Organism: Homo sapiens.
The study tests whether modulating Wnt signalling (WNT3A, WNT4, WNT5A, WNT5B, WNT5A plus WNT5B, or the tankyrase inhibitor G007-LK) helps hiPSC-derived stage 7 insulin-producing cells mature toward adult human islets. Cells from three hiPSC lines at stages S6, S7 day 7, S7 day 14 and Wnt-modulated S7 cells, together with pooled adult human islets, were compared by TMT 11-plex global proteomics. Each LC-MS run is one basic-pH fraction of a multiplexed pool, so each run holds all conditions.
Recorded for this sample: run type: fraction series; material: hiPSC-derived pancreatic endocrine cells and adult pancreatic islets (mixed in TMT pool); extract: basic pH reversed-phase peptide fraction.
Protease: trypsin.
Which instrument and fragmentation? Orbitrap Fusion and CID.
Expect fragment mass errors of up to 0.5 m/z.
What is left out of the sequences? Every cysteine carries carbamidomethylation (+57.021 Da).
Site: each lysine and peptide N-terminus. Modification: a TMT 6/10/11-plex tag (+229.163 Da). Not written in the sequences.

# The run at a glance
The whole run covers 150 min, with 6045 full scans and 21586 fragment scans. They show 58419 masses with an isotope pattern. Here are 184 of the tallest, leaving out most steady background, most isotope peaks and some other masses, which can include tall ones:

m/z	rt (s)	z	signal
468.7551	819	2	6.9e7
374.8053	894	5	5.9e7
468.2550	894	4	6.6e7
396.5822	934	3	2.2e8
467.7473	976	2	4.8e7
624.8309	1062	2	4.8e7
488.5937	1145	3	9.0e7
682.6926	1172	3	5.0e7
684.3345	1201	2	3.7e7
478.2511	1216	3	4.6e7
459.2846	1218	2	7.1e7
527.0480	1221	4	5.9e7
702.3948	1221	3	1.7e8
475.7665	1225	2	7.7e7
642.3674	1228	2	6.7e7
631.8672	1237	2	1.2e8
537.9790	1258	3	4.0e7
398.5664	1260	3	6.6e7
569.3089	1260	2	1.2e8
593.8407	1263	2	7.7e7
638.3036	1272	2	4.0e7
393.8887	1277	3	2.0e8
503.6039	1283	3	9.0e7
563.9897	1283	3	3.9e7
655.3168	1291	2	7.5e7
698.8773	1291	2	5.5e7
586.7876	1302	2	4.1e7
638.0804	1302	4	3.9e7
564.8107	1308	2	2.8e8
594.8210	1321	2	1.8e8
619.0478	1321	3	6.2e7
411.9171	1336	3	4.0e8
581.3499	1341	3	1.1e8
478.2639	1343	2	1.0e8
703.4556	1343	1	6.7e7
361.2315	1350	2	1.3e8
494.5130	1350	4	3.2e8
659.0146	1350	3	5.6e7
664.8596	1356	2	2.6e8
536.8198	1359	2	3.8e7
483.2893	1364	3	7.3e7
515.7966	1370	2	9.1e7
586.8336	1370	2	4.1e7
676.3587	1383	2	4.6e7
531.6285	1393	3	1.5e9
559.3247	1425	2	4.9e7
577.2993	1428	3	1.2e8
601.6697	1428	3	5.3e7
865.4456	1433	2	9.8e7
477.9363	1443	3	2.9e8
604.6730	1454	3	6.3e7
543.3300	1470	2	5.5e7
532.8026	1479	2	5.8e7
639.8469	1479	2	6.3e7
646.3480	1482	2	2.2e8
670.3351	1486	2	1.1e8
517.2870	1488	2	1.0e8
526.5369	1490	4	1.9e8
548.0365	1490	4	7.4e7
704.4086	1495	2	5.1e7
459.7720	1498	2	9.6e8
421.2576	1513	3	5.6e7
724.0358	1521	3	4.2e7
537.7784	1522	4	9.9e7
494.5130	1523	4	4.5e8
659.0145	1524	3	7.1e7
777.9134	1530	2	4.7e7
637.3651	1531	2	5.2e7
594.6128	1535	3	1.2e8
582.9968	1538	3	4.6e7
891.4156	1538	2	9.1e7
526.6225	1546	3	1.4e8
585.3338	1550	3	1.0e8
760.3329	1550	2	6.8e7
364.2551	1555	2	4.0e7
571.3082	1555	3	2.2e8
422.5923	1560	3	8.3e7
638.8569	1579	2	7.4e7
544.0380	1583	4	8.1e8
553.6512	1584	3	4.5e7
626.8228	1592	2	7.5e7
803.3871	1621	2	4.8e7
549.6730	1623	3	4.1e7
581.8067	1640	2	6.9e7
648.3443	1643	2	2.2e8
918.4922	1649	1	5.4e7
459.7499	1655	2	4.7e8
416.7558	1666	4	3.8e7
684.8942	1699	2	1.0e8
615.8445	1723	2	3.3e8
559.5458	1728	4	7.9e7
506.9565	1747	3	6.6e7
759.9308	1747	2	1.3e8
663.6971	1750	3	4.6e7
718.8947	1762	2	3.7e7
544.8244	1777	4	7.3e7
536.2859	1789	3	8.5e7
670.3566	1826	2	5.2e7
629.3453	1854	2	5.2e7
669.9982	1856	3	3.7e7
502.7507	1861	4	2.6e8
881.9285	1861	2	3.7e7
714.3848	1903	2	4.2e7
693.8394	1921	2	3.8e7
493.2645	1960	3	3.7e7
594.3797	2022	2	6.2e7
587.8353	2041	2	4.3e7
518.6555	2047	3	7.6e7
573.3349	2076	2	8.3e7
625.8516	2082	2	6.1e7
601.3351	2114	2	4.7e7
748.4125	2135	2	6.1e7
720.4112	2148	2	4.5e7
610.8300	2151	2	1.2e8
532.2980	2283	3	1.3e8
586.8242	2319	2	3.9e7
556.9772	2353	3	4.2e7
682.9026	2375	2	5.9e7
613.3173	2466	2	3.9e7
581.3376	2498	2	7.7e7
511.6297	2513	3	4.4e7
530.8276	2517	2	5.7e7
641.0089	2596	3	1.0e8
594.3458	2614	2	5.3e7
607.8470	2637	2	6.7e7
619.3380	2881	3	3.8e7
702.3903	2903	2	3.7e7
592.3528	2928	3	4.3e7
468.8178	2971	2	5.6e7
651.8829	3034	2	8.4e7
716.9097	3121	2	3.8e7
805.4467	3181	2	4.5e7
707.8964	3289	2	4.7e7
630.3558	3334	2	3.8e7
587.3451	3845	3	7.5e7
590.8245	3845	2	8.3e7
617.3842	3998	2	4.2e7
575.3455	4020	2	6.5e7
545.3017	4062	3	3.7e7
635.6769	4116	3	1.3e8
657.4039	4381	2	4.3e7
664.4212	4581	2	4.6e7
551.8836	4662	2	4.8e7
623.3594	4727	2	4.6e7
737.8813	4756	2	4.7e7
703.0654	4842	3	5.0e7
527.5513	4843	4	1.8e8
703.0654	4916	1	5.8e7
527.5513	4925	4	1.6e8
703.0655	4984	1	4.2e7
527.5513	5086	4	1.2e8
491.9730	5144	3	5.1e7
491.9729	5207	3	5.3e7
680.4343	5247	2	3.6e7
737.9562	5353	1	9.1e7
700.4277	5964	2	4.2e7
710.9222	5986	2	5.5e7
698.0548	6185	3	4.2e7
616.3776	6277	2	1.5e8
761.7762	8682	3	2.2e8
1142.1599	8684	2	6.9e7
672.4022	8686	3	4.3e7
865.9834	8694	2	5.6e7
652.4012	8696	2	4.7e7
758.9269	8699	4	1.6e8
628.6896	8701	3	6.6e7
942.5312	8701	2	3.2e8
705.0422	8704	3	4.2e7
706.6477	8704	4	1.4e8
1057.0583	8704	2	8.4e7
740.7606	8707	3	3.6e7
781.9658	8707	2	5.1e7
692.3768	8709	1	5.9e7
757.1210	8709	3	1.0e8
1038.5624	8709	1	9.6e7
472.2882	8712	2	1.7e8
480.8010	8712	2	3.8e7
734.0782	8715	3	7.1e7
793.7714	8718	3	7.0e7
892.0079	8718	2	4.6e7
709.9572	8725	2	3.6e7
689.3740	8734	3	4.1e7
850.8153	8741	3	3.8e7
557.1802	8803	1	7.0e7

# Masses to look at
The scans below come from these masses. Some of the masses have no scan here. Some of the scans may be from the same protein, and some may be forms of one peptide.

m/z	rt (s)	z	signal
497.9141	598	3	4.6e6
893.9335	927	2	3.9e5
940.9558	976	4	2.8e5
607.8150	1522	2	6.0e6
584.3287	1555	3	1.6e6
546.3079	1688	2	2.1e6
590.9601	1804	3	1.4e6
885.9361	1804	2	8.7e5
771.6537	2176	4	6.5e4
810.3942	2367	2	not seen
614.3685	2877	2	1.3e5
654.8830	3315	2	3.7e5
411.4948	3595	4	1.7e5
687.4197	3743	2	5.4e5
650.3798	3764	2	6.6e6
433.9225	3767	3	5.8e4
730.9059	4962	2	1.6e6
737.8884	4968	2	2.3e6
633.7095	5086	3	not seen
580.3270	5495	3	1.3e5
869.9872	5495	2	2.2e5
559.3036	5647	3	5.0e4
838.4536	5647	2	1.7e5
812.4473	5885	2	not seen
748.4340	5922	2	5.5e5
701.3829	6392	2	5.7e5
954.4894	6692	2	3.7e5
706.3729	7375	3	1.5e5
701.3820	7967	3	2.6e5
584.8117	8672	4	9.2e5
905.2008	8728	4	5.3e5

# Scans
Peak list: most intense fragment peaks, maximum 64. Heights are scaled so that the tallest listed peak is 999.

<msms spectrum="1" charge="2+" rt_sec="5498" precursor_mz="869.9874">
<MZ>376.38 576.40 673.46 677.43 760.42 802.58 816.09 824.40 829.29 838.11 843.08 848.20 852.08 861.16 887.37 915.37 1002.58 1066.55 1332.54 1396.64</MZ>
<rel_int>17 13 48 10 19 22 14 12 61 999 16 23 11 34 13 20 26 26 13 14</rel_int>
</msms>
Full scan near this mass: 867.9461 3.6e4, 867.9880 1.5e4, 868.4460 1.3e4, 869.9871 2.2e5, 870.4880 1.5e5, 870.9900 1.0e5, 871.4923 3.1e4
Ions assigned:
y3+ +SLK 576.40
y4+ +T 677.43
y7+ +EIM[Oxidation] 1066.55
b4+ 673.46
b5+ +E 802.58
precursor-H2O++ 861.16
Putative IDs:
* INTDEIM[Oxidation]TSLK 90%

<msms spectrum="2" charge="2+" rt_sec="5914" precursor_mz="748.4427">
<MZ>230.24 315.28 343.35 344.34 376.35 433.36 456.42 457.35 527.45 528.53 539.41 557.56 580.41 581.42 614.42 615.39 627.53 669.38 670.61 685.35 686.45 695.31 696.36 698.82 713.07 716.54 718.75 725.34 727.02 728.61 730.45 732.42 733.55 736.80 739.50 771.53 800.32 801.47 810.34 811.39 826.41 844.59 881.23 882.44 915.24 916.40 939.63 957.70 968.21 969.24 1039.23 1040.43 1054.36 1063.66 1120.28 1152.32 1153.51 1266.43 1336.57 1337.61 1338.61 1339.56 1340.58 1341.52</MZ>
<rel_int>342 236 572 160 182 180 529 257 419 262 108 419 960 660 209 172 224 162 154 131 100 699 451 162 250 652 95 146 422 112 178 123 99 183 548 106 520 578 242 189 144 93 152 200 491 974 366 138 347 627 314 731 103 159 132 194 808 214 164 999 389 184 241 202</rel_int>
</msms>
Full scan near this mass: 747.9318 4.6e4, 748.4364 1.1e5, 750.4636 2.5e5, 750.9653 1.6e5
Ions assigned:
y1+ +K 376.35
y4+ +GEY 725.34
y5+ +T 826.41
y6+ +L 939.63
y8+ +VD 1153.51
b1+ +L 343.35
b3+ +VD 557.56
b5+ +LT 771.53
b7+ +GE 957.70
a1+ 315.28
y2+ or b3-H2O+ 539.41
precursor-H2O++ 739.50
Putative IDs:
* LVDLTGEYK 99%

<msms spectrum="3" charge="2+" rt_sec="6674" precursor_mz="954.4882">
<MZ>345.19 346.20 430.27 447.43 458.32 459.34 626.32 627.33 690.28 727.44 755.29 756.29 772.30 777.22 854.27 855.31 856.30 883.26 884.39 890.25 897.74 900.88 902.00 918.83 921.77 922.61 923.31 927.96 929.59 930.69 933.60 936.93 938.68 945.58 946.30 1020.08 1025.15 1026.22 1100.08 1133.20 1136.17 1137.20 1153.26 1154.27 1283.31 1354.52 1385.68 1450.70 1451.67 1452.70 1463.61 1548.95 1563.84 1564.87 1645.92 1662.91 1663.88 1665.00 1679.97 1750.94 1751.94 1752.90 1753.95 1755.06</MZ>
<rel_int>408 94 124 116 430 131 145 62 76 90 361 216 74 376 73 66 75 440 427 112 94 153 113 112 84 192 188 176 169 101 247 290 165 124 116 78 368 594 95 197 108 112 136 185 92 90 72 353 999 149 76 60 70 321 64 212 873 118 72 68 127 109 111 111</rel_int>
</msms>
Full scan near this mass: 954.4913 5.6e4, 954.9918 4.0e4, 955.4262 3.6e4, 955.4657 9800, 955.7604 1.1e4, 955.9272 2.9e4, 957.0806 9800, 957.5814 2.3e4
Ions assigned:
y9+ 1025.15
y13+ 1450.70
y14+ +L 1563.84
b1+ +D 345.19
b2+ +L 458.32
b4+ +PA 626.32
b5+ +E 755.29
b6+ +Q 883.26
b13+ 1662.91
y7-NH3+ 854.27
b13-NH3+ 1645.92
a2+ 430.27
a5+ 727.44
precursor-H2O++ 945.58
precursor-NH3++ 946.30
b2+ isotope 459.34
b4+ isotope 627.33
b5+ isotope 756.29
Putative IDs:
* DLPAEQPGSFLYDAR 99%

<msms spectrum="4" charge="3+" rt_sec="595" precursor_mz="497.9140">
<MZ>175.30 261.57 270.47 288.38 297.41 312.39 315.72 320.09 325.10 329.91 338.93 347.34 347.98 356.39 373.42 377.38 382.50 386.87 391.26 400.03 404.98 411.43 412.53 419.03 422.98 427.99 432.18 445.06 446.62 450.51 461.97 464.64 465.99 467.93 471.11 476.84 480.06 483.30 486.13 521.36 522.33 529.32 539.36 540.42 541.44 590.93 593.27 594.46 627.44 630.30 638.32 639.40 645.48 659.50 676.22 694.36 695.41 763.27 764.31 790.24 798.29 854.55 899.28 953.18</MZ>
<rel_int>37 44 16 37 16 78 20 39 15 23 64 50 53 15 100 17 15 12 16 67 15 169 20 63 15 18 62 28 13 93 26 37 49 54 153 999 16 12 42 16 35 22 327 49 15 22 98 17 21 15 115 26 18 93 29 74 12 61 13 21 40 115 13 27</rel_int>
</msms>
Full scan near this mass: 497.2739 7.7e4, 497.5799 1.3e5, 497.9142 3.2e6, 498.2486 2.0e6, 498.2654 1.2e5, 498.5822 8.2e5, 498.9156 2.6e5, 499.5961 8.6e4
Ions assigned:
y1+ +R 175.30
y2+ +H 312.39
y3+ +V 411.43
y4+ +Q 539.36
y5+ +V 638.32
y6++ +C 400.03
y7++ +T 450.51
b3+ +M[Oxidation]SE 593.27
b4+ +T 694.36
b5+ +C 854.55
b6++ +V 476.84
b8++ +QV 590.93
b9++ +H 659.50
y4-NH3+ 522.33
y3+ isotope 412.53
y4+ isotope 540.42
b3+ isotope 594.46
y5+ isotope 639.40
b4+ isotope 695.41
Putative IDs:
* M[Oxidation]SETCVQVHR 99%

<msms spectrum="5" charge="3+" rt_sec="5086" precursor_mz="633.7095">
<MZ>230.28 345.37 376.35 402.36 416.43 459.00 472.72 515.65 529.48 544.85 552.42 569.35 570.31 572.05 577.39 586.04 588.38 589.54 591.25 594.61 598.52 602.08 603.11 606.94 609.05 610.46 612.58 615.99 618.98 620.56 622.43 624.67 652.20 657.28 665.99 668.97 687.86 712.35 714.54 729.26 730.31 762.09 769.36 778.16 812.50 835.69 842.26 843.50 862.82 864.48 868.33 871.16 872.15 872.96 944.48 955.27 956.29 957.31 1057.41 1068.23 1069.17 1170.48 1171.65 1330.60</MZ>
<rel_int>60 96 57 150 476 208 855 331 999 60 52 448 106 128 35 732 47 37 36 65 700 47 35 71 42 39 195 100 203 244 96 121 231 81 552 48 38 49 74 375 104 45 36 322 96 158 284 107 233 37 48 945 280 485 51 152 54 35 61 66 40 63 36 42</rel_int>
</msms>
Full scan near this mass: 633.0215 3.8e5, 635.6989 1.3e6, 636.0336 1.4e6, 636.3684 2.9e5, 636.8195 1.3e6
Ions assigned:
y5+ 569.35
y6+ +C 729.26
y7+ +I 842.26
y8+ +L 955.27
y11++ +KEL 778.16
b3++ +DKE 416.43
b4+ +L 944.48
b4++ 472.72
b5+ +L 1057.41
b5++ 529.48
b6+ +I 1170.48
b6++ 586.04
b7+ +C 1330.60
b7++ 665.99
b8++ +P 714.54
b10++ +PV 812.50
b11++ +T 862.82
b7-NH3++ or b7-H2O++ 657.28
y5+ isotope 570.31
y6+ isotope 730.31
y8+ isotope 956.29
b6+ isotope 1171.65
Putative IDs:
* DKELLICPPVTR 99%

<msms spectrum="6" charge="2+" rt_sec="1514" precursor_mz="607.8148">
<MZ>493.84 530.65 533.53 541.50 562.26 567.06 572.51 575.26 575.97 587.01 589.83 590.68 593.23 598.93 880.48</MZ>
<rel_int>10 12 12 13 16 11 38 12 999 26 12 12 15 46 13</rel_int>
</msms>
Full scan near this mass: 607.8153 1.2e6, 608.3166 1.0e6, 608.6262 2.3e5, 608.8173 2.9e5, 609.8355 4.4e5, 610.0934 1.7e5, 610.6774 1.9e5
Ions assigned:
precursor-H2O++ 598.93
Putative IDs:
* YQM[Oxidation]VICR 60%

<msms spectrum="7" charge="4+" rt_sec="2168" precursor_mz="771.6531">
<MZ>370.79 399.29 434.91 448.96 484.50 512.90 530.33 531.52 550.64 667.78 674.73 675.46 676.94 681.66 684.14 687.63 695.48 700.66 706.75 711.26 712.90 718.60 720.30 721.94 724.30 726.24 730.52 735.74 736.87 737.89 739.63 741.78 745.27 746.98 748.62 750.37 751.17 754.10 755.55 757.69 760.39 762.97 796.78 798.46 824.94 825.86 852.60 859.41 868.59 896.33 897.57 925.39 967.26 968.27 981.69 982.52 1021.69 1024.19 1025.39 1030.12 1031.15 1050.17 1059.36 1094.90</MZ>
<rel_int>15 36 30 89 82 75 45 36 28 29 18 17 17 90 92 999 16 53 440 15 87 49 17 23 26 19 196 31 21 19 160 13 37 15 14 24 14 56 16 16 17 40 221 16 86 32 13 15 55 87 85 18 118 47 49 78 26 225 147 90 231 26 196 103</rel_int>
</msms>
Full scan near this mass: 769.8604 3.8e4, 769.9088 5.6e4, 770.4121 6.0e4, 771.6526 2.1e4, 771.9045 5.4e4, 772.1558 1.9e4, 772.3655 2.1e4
Ions assigned:
y15++ 824.94
y16++ +S 868.59
y20++ 1030.12
y20+++ 687.63
y21++ +G 1059.36
y21+++ 706.75
y22++ +A 1094.90
b8+ 896.33
b9+ +A 967.26
b10+ +G 1024.19
b9+ isotope 968.27
b10+ isotope 1025.39
Putative IDs:
* GEGGPP[Oxidation]GVAGPP[Oxidation]GGSGPAGPP[Oxidation]GPQGVKGER 30%

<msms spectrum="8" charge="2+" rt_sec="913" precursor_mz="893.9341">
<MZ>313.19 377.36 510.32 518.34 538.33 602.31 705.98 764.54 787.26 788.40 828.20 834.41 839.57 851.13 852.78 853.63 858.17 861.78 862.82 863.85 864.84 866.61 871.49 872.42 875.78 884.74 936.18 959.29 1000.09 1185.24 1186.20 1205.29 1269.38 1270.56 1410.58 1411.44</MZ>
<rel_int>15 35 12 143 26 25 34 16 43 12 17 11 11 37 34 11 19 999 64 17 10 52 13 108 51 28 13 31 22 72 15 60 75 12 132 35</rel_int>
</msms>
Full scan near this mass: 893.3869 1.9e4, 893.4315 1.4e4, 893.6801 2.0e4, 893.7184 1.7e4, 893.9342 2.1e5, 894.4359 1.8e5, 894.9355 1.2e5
Ions assigned:
y6+ 518.34
y9+ +PGD 787.26
y11+ +TA 959.29
y13+ +PE 1185.24
y16+ +PGA 1410.58
y16++ 705.98
b4+ 602.31
b11+ 1269.38
precursor-H2O++ 884.74
y9+ isotope 788.40
y13+ isotope 1186.20
b11+ isotope 1270.56
y16+ isotope 1411.44
Putative IDs:
* M[Oxidation]PGAPETAPGDGAGASR 90%

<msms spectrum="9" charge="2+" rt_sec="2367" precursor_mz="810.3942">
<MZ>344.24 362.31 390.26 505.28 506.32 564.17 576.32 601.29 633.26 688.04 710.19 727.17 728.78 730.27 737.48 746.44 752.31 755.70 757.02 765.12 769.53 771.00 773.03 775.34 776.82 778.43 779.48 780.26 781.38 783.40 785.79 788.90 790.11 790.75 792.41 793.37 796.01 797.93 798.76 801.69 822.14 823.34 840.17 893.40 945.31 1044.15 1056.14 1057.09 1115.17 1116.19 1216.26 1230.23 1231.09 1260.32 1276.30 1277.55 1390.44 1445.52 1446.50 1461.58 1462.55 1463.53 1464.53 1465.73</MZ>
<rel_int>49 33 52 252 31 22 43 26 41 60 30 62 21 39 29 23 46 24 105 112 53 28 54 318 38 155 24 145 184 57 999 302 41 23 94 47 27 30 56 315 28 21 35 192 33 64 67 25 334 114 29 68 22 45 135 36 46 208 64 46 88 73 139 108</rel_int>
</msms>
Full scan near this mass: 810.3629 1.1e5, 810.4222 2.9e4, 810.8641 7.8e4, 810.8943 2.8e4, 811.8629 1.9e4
Ions assigned:
y10+ 1276.30
b1+ +N 344.24
b6+ 945.31
b10+ 1445.52
b5-H2O+ 780.26
b5-NH3+ 781.38
precursor-H2O++ 801.69
b10+ isotope 1446.50
Putative IDs:
* NPNNEFWEANR 90%

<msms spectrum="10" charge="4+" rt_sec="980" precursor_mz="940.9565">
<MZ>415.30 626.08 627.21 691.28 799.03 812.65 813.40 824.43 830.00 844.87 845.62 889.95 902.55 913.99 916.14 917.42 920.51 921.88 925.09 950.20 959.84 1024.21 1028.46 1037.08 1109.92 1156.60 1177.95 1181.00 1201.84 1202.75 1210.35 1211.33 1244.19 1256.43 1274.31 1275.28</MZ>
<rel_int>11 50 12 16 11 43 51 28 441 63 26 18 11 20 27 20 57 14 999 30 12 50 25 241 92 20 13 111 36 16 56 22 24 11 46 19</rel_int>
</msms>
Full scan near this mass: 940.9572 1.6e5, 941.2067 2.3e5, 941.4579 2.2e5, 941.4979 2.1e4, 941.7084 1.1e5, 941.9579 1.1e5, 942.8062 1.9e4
Ions assigned:
y10+ 950.20
y22++ 1037.08
y24++ +GK 1244.19
y24+++ 830.00
y27+++ +GSD 916.14
y31+++ 1024.21
b12+ 1274.31
b14++ +GK 844.87
y34+++ or b32-H2O+++ 1109.92
b12+ isotope 1275.28
Putative IDs:
* GM[Oxidation]P[Oxidation]GSPGGP[Oxidation]GSDGKPGPP[Oxidation]GSQGESGRP[Oxidation]GPP[Oxidation]GPSGPR 30%

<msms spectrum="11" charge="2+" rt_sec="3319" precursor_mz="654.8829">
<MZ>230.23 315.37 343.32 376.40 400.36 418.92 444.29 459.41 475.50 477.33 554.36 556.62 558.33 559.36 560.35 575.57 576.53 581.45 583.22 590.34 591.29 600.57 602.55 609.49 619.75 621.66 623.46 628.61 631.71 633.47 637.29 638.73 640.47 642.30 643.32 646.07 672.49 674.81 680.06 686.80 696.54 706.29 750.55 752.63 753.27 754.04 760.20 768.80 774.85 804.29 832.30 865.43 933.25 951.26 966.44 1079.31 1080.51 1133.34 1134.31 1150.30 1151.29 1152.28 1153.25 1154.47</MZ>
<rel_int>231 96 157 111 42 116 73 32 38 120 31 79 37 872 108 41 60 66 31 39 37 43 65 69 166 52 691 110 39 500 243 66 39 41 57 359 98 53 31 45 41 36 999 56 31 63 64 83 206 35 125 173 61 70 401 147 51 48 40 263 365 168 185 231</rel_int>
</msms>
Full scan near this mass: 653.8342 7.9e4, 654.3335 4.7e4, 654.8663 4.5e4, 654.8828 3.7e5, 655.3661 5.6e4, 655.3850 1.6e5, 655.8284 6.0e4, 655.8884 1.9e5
Ions assigned:
y1+ +K 376.40
y2+ +T 477.33
y3+ +C 637.29
y4+ +L 750.55
y5+ +D 865.43
y6+ +T 966.44
b1+ +L 343.32
b2+ +T 444.29
b3+ +D 559.36
b4+ +L 672.49
b5+ +C 832.30
y2-H2O+ 459.41
a1+ 315.37
precursor-H2O++ 646.07
b3+ isotope 560.35
Putative IDs:
* LTDLCTK 99%

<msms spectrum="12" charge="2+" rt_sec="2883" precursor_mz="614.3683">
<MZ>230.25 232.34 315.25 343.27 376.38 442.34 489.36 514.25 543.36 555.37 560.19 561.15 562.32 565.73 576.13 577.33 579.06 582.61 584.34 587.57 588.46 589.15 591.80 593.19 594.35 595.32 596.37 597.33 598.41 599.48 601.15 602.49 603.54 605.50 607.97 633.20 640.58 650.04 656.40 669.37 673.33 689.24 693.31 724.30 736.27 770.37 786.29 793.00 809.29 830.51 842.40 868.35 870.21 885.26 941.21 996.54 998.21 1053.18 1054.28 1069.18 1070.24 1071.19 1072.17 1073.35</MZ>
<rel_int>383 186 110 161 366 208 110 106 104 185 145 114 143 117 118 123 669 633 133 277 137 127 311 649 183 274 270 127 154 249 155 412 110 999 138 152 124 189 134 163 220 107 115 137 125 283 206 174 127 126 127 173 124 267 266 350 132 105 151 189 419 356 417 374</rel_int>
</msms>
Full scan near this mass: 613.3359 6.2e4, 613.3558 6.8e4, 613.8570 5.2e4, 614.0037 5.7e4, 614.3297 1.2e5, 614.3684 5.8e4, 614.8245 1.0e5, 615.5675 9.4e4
Ions assigned:
y6+ 673.33
y7+ +L 786.29
y8+ +V 885.26
b1+ +L 343.27
b2+ +V 442.34
b3+ +L 555.37
b4+ +T 656.40
b5+ +N 770.37
b7+ +PE 996.54
y8-NH3+ 868.35
a1+ 315.25
precursor-H2O++ 605.50
Putative IDs:
* LVLTNPEGR 99%

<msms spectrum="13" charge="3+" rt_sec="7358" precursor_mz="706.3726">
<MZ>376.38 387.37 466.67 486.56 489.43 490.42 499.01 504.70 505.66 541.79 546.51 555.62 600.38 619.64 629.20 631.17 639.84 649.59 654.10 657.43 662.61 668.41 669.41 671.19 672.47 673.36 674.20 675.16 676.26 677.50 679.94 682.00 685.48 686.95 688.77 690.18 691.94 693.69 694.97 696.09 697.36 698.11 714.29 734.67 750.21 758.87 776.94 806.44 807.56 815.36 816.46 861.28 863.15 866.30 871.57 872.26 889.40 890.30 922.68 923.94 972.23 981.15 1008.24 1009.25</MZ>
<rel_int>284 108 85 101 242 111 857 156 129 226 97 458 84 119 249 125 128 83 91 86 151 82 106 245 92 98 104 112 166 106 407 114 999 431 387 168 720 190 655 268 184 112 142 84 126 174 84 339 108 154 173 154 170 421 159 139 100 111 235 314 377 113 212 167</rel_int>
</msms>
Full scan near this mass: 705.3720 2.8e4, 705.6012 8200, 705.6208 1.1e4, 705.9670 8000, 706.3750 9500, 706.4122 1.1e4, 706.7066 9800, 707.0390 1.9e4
Ions assigned:
y3+ +IVR 387.37
y5+ +NV 600.38
y6+ +N 714.29
y7+ +M[Oxidation] 861.28
y8++ +F 504.70
b7++ 499.01
b8++ +I 555.62
b12++ 816.46
b13++ +V 866.30
b14++ +I 922.68
b15++ +V 972.23
Putative IDs:
* DHATLNDIFM[Oxidation]NNVIVR 99%

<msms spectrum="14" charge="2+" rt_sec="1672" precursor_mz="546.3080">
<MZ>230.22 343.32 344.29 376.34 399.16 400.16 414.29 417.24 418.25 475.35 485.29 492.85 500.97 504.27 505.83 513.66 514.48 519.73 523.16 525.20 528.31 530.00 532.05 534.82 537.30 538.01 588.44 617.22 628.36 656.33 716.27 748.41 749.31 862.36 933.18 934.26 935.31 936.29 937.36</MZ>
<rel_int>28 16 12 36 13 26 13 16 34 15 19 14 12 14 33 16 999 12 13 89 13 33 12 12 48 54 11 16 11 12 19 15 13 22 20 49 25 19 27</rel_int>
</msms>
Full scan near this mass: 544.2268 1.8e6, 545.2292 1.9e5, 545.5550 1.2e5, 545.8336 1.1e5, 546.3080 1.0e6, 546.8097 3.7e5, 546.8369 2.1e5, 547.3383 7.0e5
Ions assigned:
y3-H2O+ 418.25
b3-H2O+ 525.20
precursor-H2O++ 537.30
Putative IDs:
* LAEIM[Oxidation]NR 40%

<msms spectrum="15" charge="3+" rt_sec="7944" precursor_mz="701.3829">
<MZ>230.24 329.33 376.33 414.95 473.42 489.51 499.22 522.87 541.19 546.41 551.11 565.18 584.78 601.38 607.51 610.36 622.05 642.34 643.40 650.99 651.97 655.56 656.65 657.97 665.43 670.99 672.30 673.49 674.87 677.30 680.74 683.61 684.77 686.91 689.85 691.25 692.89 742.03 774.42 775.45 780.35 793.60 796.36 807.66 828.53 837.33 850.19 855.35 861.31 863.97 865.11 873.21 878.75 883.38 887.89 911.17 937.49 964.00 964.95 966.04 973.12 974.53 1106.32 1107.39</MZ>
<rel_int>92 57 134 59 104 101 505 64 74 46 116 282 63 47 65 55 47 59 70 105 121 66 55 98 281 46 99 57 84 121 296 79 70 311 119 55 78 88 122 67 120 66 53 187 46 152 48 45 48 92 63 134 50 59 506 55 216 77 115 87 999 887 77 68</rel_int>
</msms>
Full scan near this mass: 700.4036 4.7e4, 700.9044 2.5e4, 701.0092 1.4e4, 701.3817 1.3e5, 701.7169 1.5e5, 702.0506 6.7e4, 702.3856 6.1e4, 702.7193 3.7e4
Ions assigned:
y1+ +K 376.33
y4+ +GMI 677.30
y5+ +P 774.42
y6+ +S 861.31
y7+ +I 974.53
y10++ +TGE[Cation:Na] 642.34
y13++ +GAF 780.35
y14++ +N 837.33
y15++ +T 887.89
b1+ +V 329.33
b4+ +TNG 601.38
b5+ +A 672.30
b9++ 565.18
b13++ 742.03
b14++ +M 807.66
b15++ +I 863.97
b8++ or y2+ 489.51
b5+ isotope 673.49
y5+ isotope 775.45
Putative IDs:
* VTNGAFTGEISPGMIK with a sodium ion in place of a proton (+21.982 Da); the site is not settled 90%

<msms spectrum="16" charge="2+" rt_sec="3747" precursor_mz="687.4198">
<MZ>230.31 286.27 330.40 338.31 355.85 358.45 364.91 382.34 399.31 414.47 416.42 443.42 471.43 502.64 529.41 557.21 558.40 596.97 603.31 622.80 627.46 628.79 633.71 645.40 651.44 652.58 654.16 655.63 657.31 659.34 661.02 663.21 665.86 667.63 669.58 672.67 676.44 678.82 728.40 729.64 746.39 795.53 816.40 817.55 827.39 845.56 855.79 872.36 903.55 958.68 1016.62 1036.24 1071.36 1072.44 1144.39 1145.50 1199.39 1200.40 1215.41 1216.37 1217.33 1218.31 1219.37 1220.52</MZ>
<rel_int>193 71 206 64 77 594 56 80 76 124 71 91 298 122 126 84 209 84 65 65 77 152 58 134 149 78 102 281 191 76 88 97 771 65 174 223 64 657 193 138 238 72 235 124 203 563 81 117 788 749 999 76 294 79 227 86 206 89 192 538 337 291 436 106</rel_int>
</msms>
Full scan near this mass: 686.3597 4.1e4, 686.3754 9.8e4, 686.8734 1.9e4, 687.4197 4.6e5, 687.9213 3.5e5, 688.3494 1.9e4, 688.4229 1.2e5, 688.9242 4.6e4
Ions assigned:
y3+ +LQR 416.42
y4+ +L 529.41
y7+ +STV 816.40
y8+ +S 903.55
y9+ +L 1016.62
b1+ +Q 358.45
b2+ +L 471.43
b3+ +S 558.40
b4+ +S 645.40
b5+ +T 746.39
b6+ +V 845.56
b7+ +L 958.68
y2-NH3+ 286.27
y3-NH3+ 399.31
b4-H2O+ 627.46
b5-H2O+ 728.40
b6-H2O+ 827.39
a1+ 330.40
a2+ 443.42
precursor-H2O++ 678.82
y7+ isotope 817.55
Putative IDs:
* QLSSTVLLQR 99%

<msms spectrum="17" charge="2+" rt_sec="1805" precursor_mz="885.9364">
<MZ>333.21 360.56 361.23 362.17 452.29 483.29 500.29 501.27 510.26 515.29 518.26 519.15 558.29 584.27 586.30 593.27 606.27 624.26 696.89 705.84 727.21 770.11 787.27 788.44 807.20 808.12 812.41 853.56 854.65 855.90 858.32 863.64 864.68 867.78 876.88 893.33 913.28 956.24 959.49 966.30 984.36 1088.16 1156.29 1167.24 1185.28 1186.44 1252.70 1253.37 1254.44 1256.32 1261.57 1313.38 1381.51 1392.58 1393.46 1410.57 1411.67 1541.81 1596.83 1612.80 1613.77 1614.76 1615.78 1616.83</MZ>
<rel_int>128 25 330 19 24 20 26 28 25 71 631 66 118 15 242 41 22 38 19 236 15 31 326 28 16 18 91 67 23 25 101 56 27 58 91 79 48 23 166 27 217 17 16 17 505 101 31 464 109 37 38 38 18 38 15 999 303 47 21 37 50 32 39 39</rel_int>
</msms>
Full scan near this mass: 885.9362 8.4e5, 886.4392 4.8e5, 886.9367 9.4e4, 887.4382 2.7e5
Relative to scan 8, the neutral mass is about 16.00 Da lighter. The peaks in common include scan 8's y6+, y9+, y11+, y13+, y16+ and y16++. Moved by the same mass: scan 8's b4+ to 586.30, b11+ to 1253.37.
Ions assigned:
y6+ 518.26
y9+ +PGD 787.27
y10+ +A 858.32
y11+ +T 959.49
y13+ +PE 1185.28
y13++ 593.27
y16+ +PGA 1410.57
y16++ 705.84
b1+ +M 361.23
b3+ +PG 515.29
b4+ +A 586.30
b6+ +PE 812.41
b7+ +T 913.28
b8+ +A 984.36
b11+ +PGD 1253.37
b16+ 1596.83
y6-H2O+ 500.29
y6-NH3+ 501.27
y16-H2O+ 1392.58
a4+ 558.29
y3+ or a1+ 333.21
precursor-H2O++ 876.88
b1+ isotope 362.17
y6+ isotope 519.15
y9+ isotope 788.44
y13+ isotope 1186.44
b11+ isotope 1254.44
y16-H2O+ isotope 1393.46
y16+ isotope 1411.67
Putative IDs:
* MPGAPETAPGDGAGASR 99%

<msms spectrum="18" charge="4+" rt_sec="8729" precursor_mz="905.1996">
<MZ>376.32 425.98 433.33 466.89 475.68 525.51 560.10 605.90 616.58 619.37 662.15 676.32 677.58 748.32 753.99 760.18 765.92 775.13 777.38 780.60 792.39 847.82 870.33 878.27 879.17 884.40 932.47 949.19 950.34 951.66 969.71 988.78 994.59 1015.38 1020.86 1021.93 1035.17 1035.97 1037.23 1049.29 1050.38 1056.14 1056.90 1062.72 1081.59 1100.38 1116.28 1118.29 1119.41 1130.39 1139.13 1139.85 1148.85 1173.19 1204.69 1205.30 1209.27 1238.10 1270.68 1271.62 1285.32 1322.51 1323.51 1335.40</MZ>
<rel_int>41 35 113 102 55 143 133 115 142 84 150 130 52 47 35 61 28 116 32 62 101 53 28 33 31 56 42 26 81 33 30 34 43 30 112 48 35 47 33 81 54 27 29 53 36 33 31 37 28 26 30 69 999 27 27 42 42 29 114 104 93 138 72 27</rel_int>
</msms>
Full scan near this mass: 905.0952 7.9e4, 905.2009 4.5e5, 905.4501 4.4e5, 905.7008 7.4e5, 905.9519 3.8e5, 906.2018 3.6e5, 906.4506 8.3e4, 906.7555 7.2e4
Ions assigned:
y1+ +K 376.32
y2+ +G 433.33
y3+ +W 619.37
y4+ +G 676.32
y5+ +T 777.38
y6+ +T 878.27
y17++ 1020.86
y20++ +PSA 1148.85
y22++ +CL 1285.32
b5+ 792.39
b7+ +SA 950.34
b8+ +V 1049.29
b8++ 525.51
b10+ +CL 1322.51
y10++ or b10++ 662.15
y13++ or b5-NH3+ 775.13
b8+ isotope 1050.38
Putative IDs:
* FSQTVSAVCLPSADDDFPAGTLCATTGWGK 99%

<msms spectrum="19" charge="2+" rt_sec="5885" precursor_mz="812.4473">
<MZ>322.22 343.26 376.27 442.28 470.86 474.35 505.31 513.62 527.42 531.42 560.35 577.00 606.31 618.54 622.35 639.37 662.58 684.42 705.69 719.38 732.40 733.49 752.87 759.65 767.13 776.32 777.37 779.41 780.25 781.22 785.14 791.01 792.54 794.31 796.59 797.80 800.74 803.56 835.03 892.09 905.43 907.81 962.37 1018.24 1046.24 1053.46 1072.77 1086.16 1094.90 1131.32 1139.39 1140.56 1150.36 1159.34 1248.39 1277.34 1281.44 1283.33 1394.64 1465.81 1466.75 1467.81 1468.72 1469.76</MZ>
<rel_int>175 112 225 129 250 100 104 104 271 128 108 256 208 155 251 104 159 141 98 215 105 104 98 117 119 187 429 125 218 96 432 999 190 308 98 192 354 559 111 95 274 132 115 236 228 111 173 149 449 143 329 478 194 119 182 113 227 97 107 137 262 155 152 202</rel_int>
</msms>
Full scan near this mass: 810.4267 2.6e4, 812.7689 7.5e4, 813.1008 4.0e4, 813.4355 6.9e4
Ions assigned:
y1+ +K 376.27
y2+ +E 505.31
y3+ +T 606.31
y4+ +I 719.38
y6+ +NE 962.37
y8+ +GM 1150.36
y9+ +M 1281.44
b1+ +L 343.26
b2+ +M 474.35
b3+ +G 531.42
b5+ +MN 776.32
b6+ +E 905.43
b9+ +ITE 1248.39
precursor-H2O++ 803.56
Putative IDs:
* LMGMNEITEK 99%

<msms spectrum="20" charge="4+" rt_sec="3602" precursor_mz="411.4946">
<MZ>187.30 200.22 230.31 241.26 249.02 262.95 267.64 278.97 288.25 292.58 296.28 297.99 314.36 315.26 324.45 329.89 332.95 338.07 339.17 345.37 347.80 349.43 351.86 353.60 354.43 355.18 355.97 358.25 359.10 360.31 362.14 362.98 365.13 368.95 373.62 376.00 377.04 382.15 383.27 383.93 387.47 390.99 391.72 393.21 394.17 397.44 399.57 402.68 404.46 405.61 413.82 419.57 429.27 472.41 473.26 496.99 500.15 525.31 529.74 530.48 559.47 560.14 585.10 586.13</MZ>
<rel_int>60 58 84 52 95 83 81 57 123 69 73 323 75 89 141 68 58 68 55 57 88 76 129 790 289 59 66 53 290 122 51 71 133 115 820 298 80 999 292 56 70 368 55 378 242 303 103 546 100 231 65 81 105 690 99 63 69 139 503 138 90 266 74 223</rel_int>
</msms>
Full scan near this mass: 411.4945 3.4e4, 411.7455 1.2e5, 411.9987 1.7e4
Ions assigned:
y2+ +LR 288.25
y3+ +A 359.10
y10++ 560.14
y10+++ 373.62
b3+ +GTH 525.31
b8++ 529.74
b8+++ 353.60
y7++ or y11+++ 419.57
y4+ or b7++ 472.41
Putative IDs:
* GTHPAIHDILALR 75%

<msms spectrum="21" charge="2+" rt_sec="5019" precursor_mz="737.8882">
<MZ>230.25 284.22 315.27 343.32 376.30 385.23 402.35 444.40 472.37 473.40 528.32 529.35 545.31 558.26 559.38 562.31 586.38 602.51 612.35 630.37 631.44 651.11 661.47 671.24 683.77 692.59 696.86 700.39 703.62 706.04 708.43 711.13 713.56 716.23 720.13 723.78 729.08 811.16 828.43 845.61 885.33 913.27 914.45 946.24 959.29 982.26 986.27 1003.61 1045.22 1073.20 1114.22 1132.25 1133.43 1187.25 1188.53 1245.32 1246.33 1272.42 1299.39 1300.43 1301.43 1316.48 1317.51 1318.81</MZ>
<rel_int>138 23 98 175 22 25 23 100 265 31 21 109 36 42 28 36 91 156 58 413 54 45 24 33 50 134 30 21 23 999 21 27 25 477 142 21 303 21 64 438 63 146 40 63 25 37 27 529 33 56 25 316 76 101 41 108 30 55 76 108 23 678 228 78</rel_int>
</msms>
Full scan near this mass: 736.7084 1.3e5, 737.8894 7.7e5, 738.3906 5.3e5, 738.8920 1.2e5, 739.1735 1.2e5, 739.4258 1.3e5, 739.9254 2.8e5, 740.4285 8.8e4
Ions assigned:
y3+ +NLR 402.35
y4+ +C 562.31
y6+ +PW 845.61
y8+ +GT 1003.61
y9+ +E 1132.25
b1+ +L 343.32
b2+ +E 472.37
b3+ +G 529.35
b4+ +T 630.37
b6+ +PW 913.27
b9+ +CNL 1300.43
y3-NH3+ 385.23
y4-NH3+ 545.31
y6-NH3+ 828.43
b4-H2O+ 612.35
a1+ 315.27
a2+ 444.40
a4+ 602.51
precursor-H2O++ 729.08
b2+ isotope 473.40
b4+ isotope 631.44
b6+ isotope 914.45
y9+ isotope 1133.43
b9+ isotope 1301.43
Putative IDs:
* LEGTPWCNLR 99%

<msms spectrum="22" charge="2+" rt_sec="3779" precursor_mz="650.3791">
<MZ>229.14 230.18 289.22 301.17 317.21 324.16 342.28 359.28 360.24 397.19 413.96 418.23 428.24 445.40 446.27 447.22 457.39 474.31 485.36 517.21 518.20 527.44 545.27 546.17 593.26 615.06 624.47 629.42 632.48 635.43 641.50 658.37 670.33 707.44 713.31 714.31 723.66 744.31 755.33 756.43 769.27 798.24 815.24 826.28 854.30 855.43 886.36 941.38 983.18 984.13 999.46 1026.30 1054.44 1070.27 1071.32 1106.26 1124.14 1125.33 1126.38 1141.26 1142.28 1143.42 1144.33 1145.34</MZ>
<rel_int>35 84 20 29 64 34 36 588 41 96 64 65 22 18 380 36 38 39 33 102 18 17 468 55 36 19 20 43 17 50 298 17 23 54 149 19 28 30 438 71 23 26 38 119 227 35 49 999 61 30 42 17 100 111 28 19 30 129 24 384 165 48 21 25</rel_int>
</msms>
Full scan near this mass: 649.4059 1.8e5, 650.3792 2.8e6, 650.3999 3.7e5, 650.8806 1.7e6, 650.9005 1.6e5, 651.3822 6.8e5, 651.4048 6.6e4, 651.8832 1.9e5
Ions assigned:
y3+ +LAR 359.28
y4+ +D 474.31
y7+ +PAI 755.33
y8+ +V 854.30
b1+ +S 317.21
b2+ +E 446.27
b3+ +V 545.27
b5+ +PA 713.31
b6+ +I 826.28
b7+ +D 941.38
b8+ +L 1054.44
b9+ +A 1125.33
a1+ 289.22
a2+ 418.23
a3+ 517.21
precursor-H2O++ 641.50
y3+ isotope 360.24
b2+ isotope 447.22
b3+ isotope 546.17
b5+ isotope 714.31
y7+ isotope 756.43
y8+ isotope 855.43
b9+ isotope 1126.38
Putative IDs:
* SEVPAIDLAR 99%

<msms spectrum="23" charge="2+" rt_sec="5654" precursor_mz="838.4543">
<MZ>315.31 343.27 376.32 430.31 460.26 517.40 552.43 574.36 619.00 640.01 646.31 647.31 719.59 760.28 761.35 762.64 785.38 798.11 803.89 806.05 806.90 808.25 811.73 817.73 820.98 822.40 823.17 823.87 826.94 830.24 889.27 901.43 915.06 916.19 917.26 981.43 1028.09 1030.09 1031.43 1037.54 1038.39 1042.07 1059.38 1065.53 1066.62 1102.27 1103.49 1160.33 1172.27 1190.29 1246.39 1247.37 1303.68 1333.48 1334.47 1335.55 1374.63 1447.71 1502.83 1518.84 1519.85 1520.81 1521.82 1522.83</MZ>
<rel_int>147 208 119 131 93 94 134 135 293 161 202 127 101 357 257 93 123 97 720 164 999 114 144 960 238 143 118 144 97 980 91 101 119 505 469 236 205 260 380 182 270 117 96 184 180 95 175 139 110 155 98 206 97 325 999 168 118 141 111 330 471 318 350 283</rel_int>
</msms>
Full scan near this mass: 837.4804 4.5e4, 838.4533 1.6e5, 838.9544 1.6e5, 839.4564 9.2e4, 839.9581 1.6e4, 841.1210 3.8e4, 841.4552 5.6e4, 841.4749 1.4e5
Ions assigned:
y6+ 574.36
y9+ +GVW 916.19
y12+ +SEN 1246.39
y13+ +S 1333.48
b1+ +I 343.27
b3+ +SS 517.40
b4+ +E 646.31
b8+ 1102.27
a1+ 315.31
b2+ or y8++ 430.31
y7+ or b5+ 760.28
precursor-NH3++ 830.24
Putative IDs:
* ISSENGVWSIAAGR 99%

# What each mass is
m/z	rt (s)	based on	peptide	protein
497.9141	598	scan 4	M[Oxidation]SETCVQVHR	GP2
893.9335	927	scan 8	M[Oxidation]PGAPETAPGDGAGASR	ROCK2
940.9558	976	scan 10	GM[Oxidation]P[Oxidation]GSPGGP[Oxidation]GSDGKPGPP[Oxidation]GSQGESGRP[Oxidation]GPP[Oxidation]GPSGPR (only a guess)	COL3A1, if the peptide is right
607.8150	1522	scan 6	YQM[Oxidation]VICR (uncertain)	EPM2AIP1, if the peptide is right
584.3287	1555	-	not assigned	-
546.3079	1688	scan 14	LAEIM[Oxidation]NR (only a guess)	ROCK2 (or a close relative), if the peptide is right
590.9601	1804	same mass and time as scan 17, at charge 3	MPGAPETAPGDGAGASR	ROCK2
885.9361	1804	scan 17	MPGAPETAPGDGAGASR	ROCK2
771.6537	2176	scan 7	GEGGPP[Oxidation]GVAGPP[Oxidation]GGSGPAGPP[Oxidation]GPQGVKGER (only a guess)	COL3A1, if the peptide is right
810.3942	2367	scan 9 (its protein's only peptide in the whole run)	NPNNEFWEANR	ZRSR2P1 (or a close relative) (rests on one peptide)
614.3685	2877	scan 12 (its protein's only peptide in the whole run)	LVLTNPEGR	PTPRU (rests on one peptide)
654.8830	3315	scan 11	LTDLCTK	LETMD1
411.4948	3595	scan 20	GTHPAIHDILALR (uncertain)	LETMD1, if the peptide is right
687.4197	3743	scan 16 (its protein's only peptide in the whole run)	QLSSTVLLQR	PIAS1 (rests on one peptide)
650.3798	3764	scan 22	SEVPAIDLAR	GP2
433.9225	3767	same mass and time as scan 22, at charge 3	SEVPAIDLAR	GP2
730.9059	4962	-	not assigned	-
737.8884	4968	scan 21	LEGTPWCNLR	GP2
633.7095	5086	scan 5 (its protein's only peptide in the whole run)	DKELLICPPVTR	WDR7 (rests on one peptide)
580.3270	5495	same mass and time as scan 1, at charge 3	INTDEIM[Oxidation]TSLK	COL3A1
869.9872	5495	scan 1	INTDEIM[Oxidation]TSLK	COL3A1
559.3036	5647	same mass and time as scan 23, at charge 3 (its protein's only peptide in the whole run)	ISSENGVWSIAAGR	ALS2 (rests on one peptide)
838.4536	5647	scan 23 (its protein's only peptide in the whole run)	ISSENGVWSIAAGR	ALS2 (rests on one peptide)
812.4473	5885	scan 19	LMGMNEITEK	AP3B2
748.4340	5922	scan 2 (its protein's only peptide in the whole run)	LVDLTGEYK	SLC16A7 (rests on one peptide)
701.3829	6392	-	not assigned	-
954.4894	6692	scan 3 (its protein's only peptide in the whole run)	DLPAEQPGSFLYDAR	SEMA4C (rests on one peptide)
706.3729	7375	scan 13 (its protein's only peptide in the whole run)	DHATLNDIFM[Oxidation]NNVIVR	SRGAP3 (rests on one peptide)
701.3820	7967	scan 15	VTNGAFTGEISPGMIK plus a sodium ion in place of a proton (+21.982 Da), site not determined	TPI1
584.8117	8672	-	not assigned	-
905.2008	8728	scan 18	FSQTVSAVCLPSADDDFPAGTLCATTGWGK	CTRB2 (or a close relative)

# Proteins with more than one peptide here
- Scans 4, 21 and 22: 3 peptides of Pancreatic secretory granule membrane major glycoprotein GP2 (GP2, P55259). These scans cover residues 103-112, 166-175 and 484-493 of its 537 residues.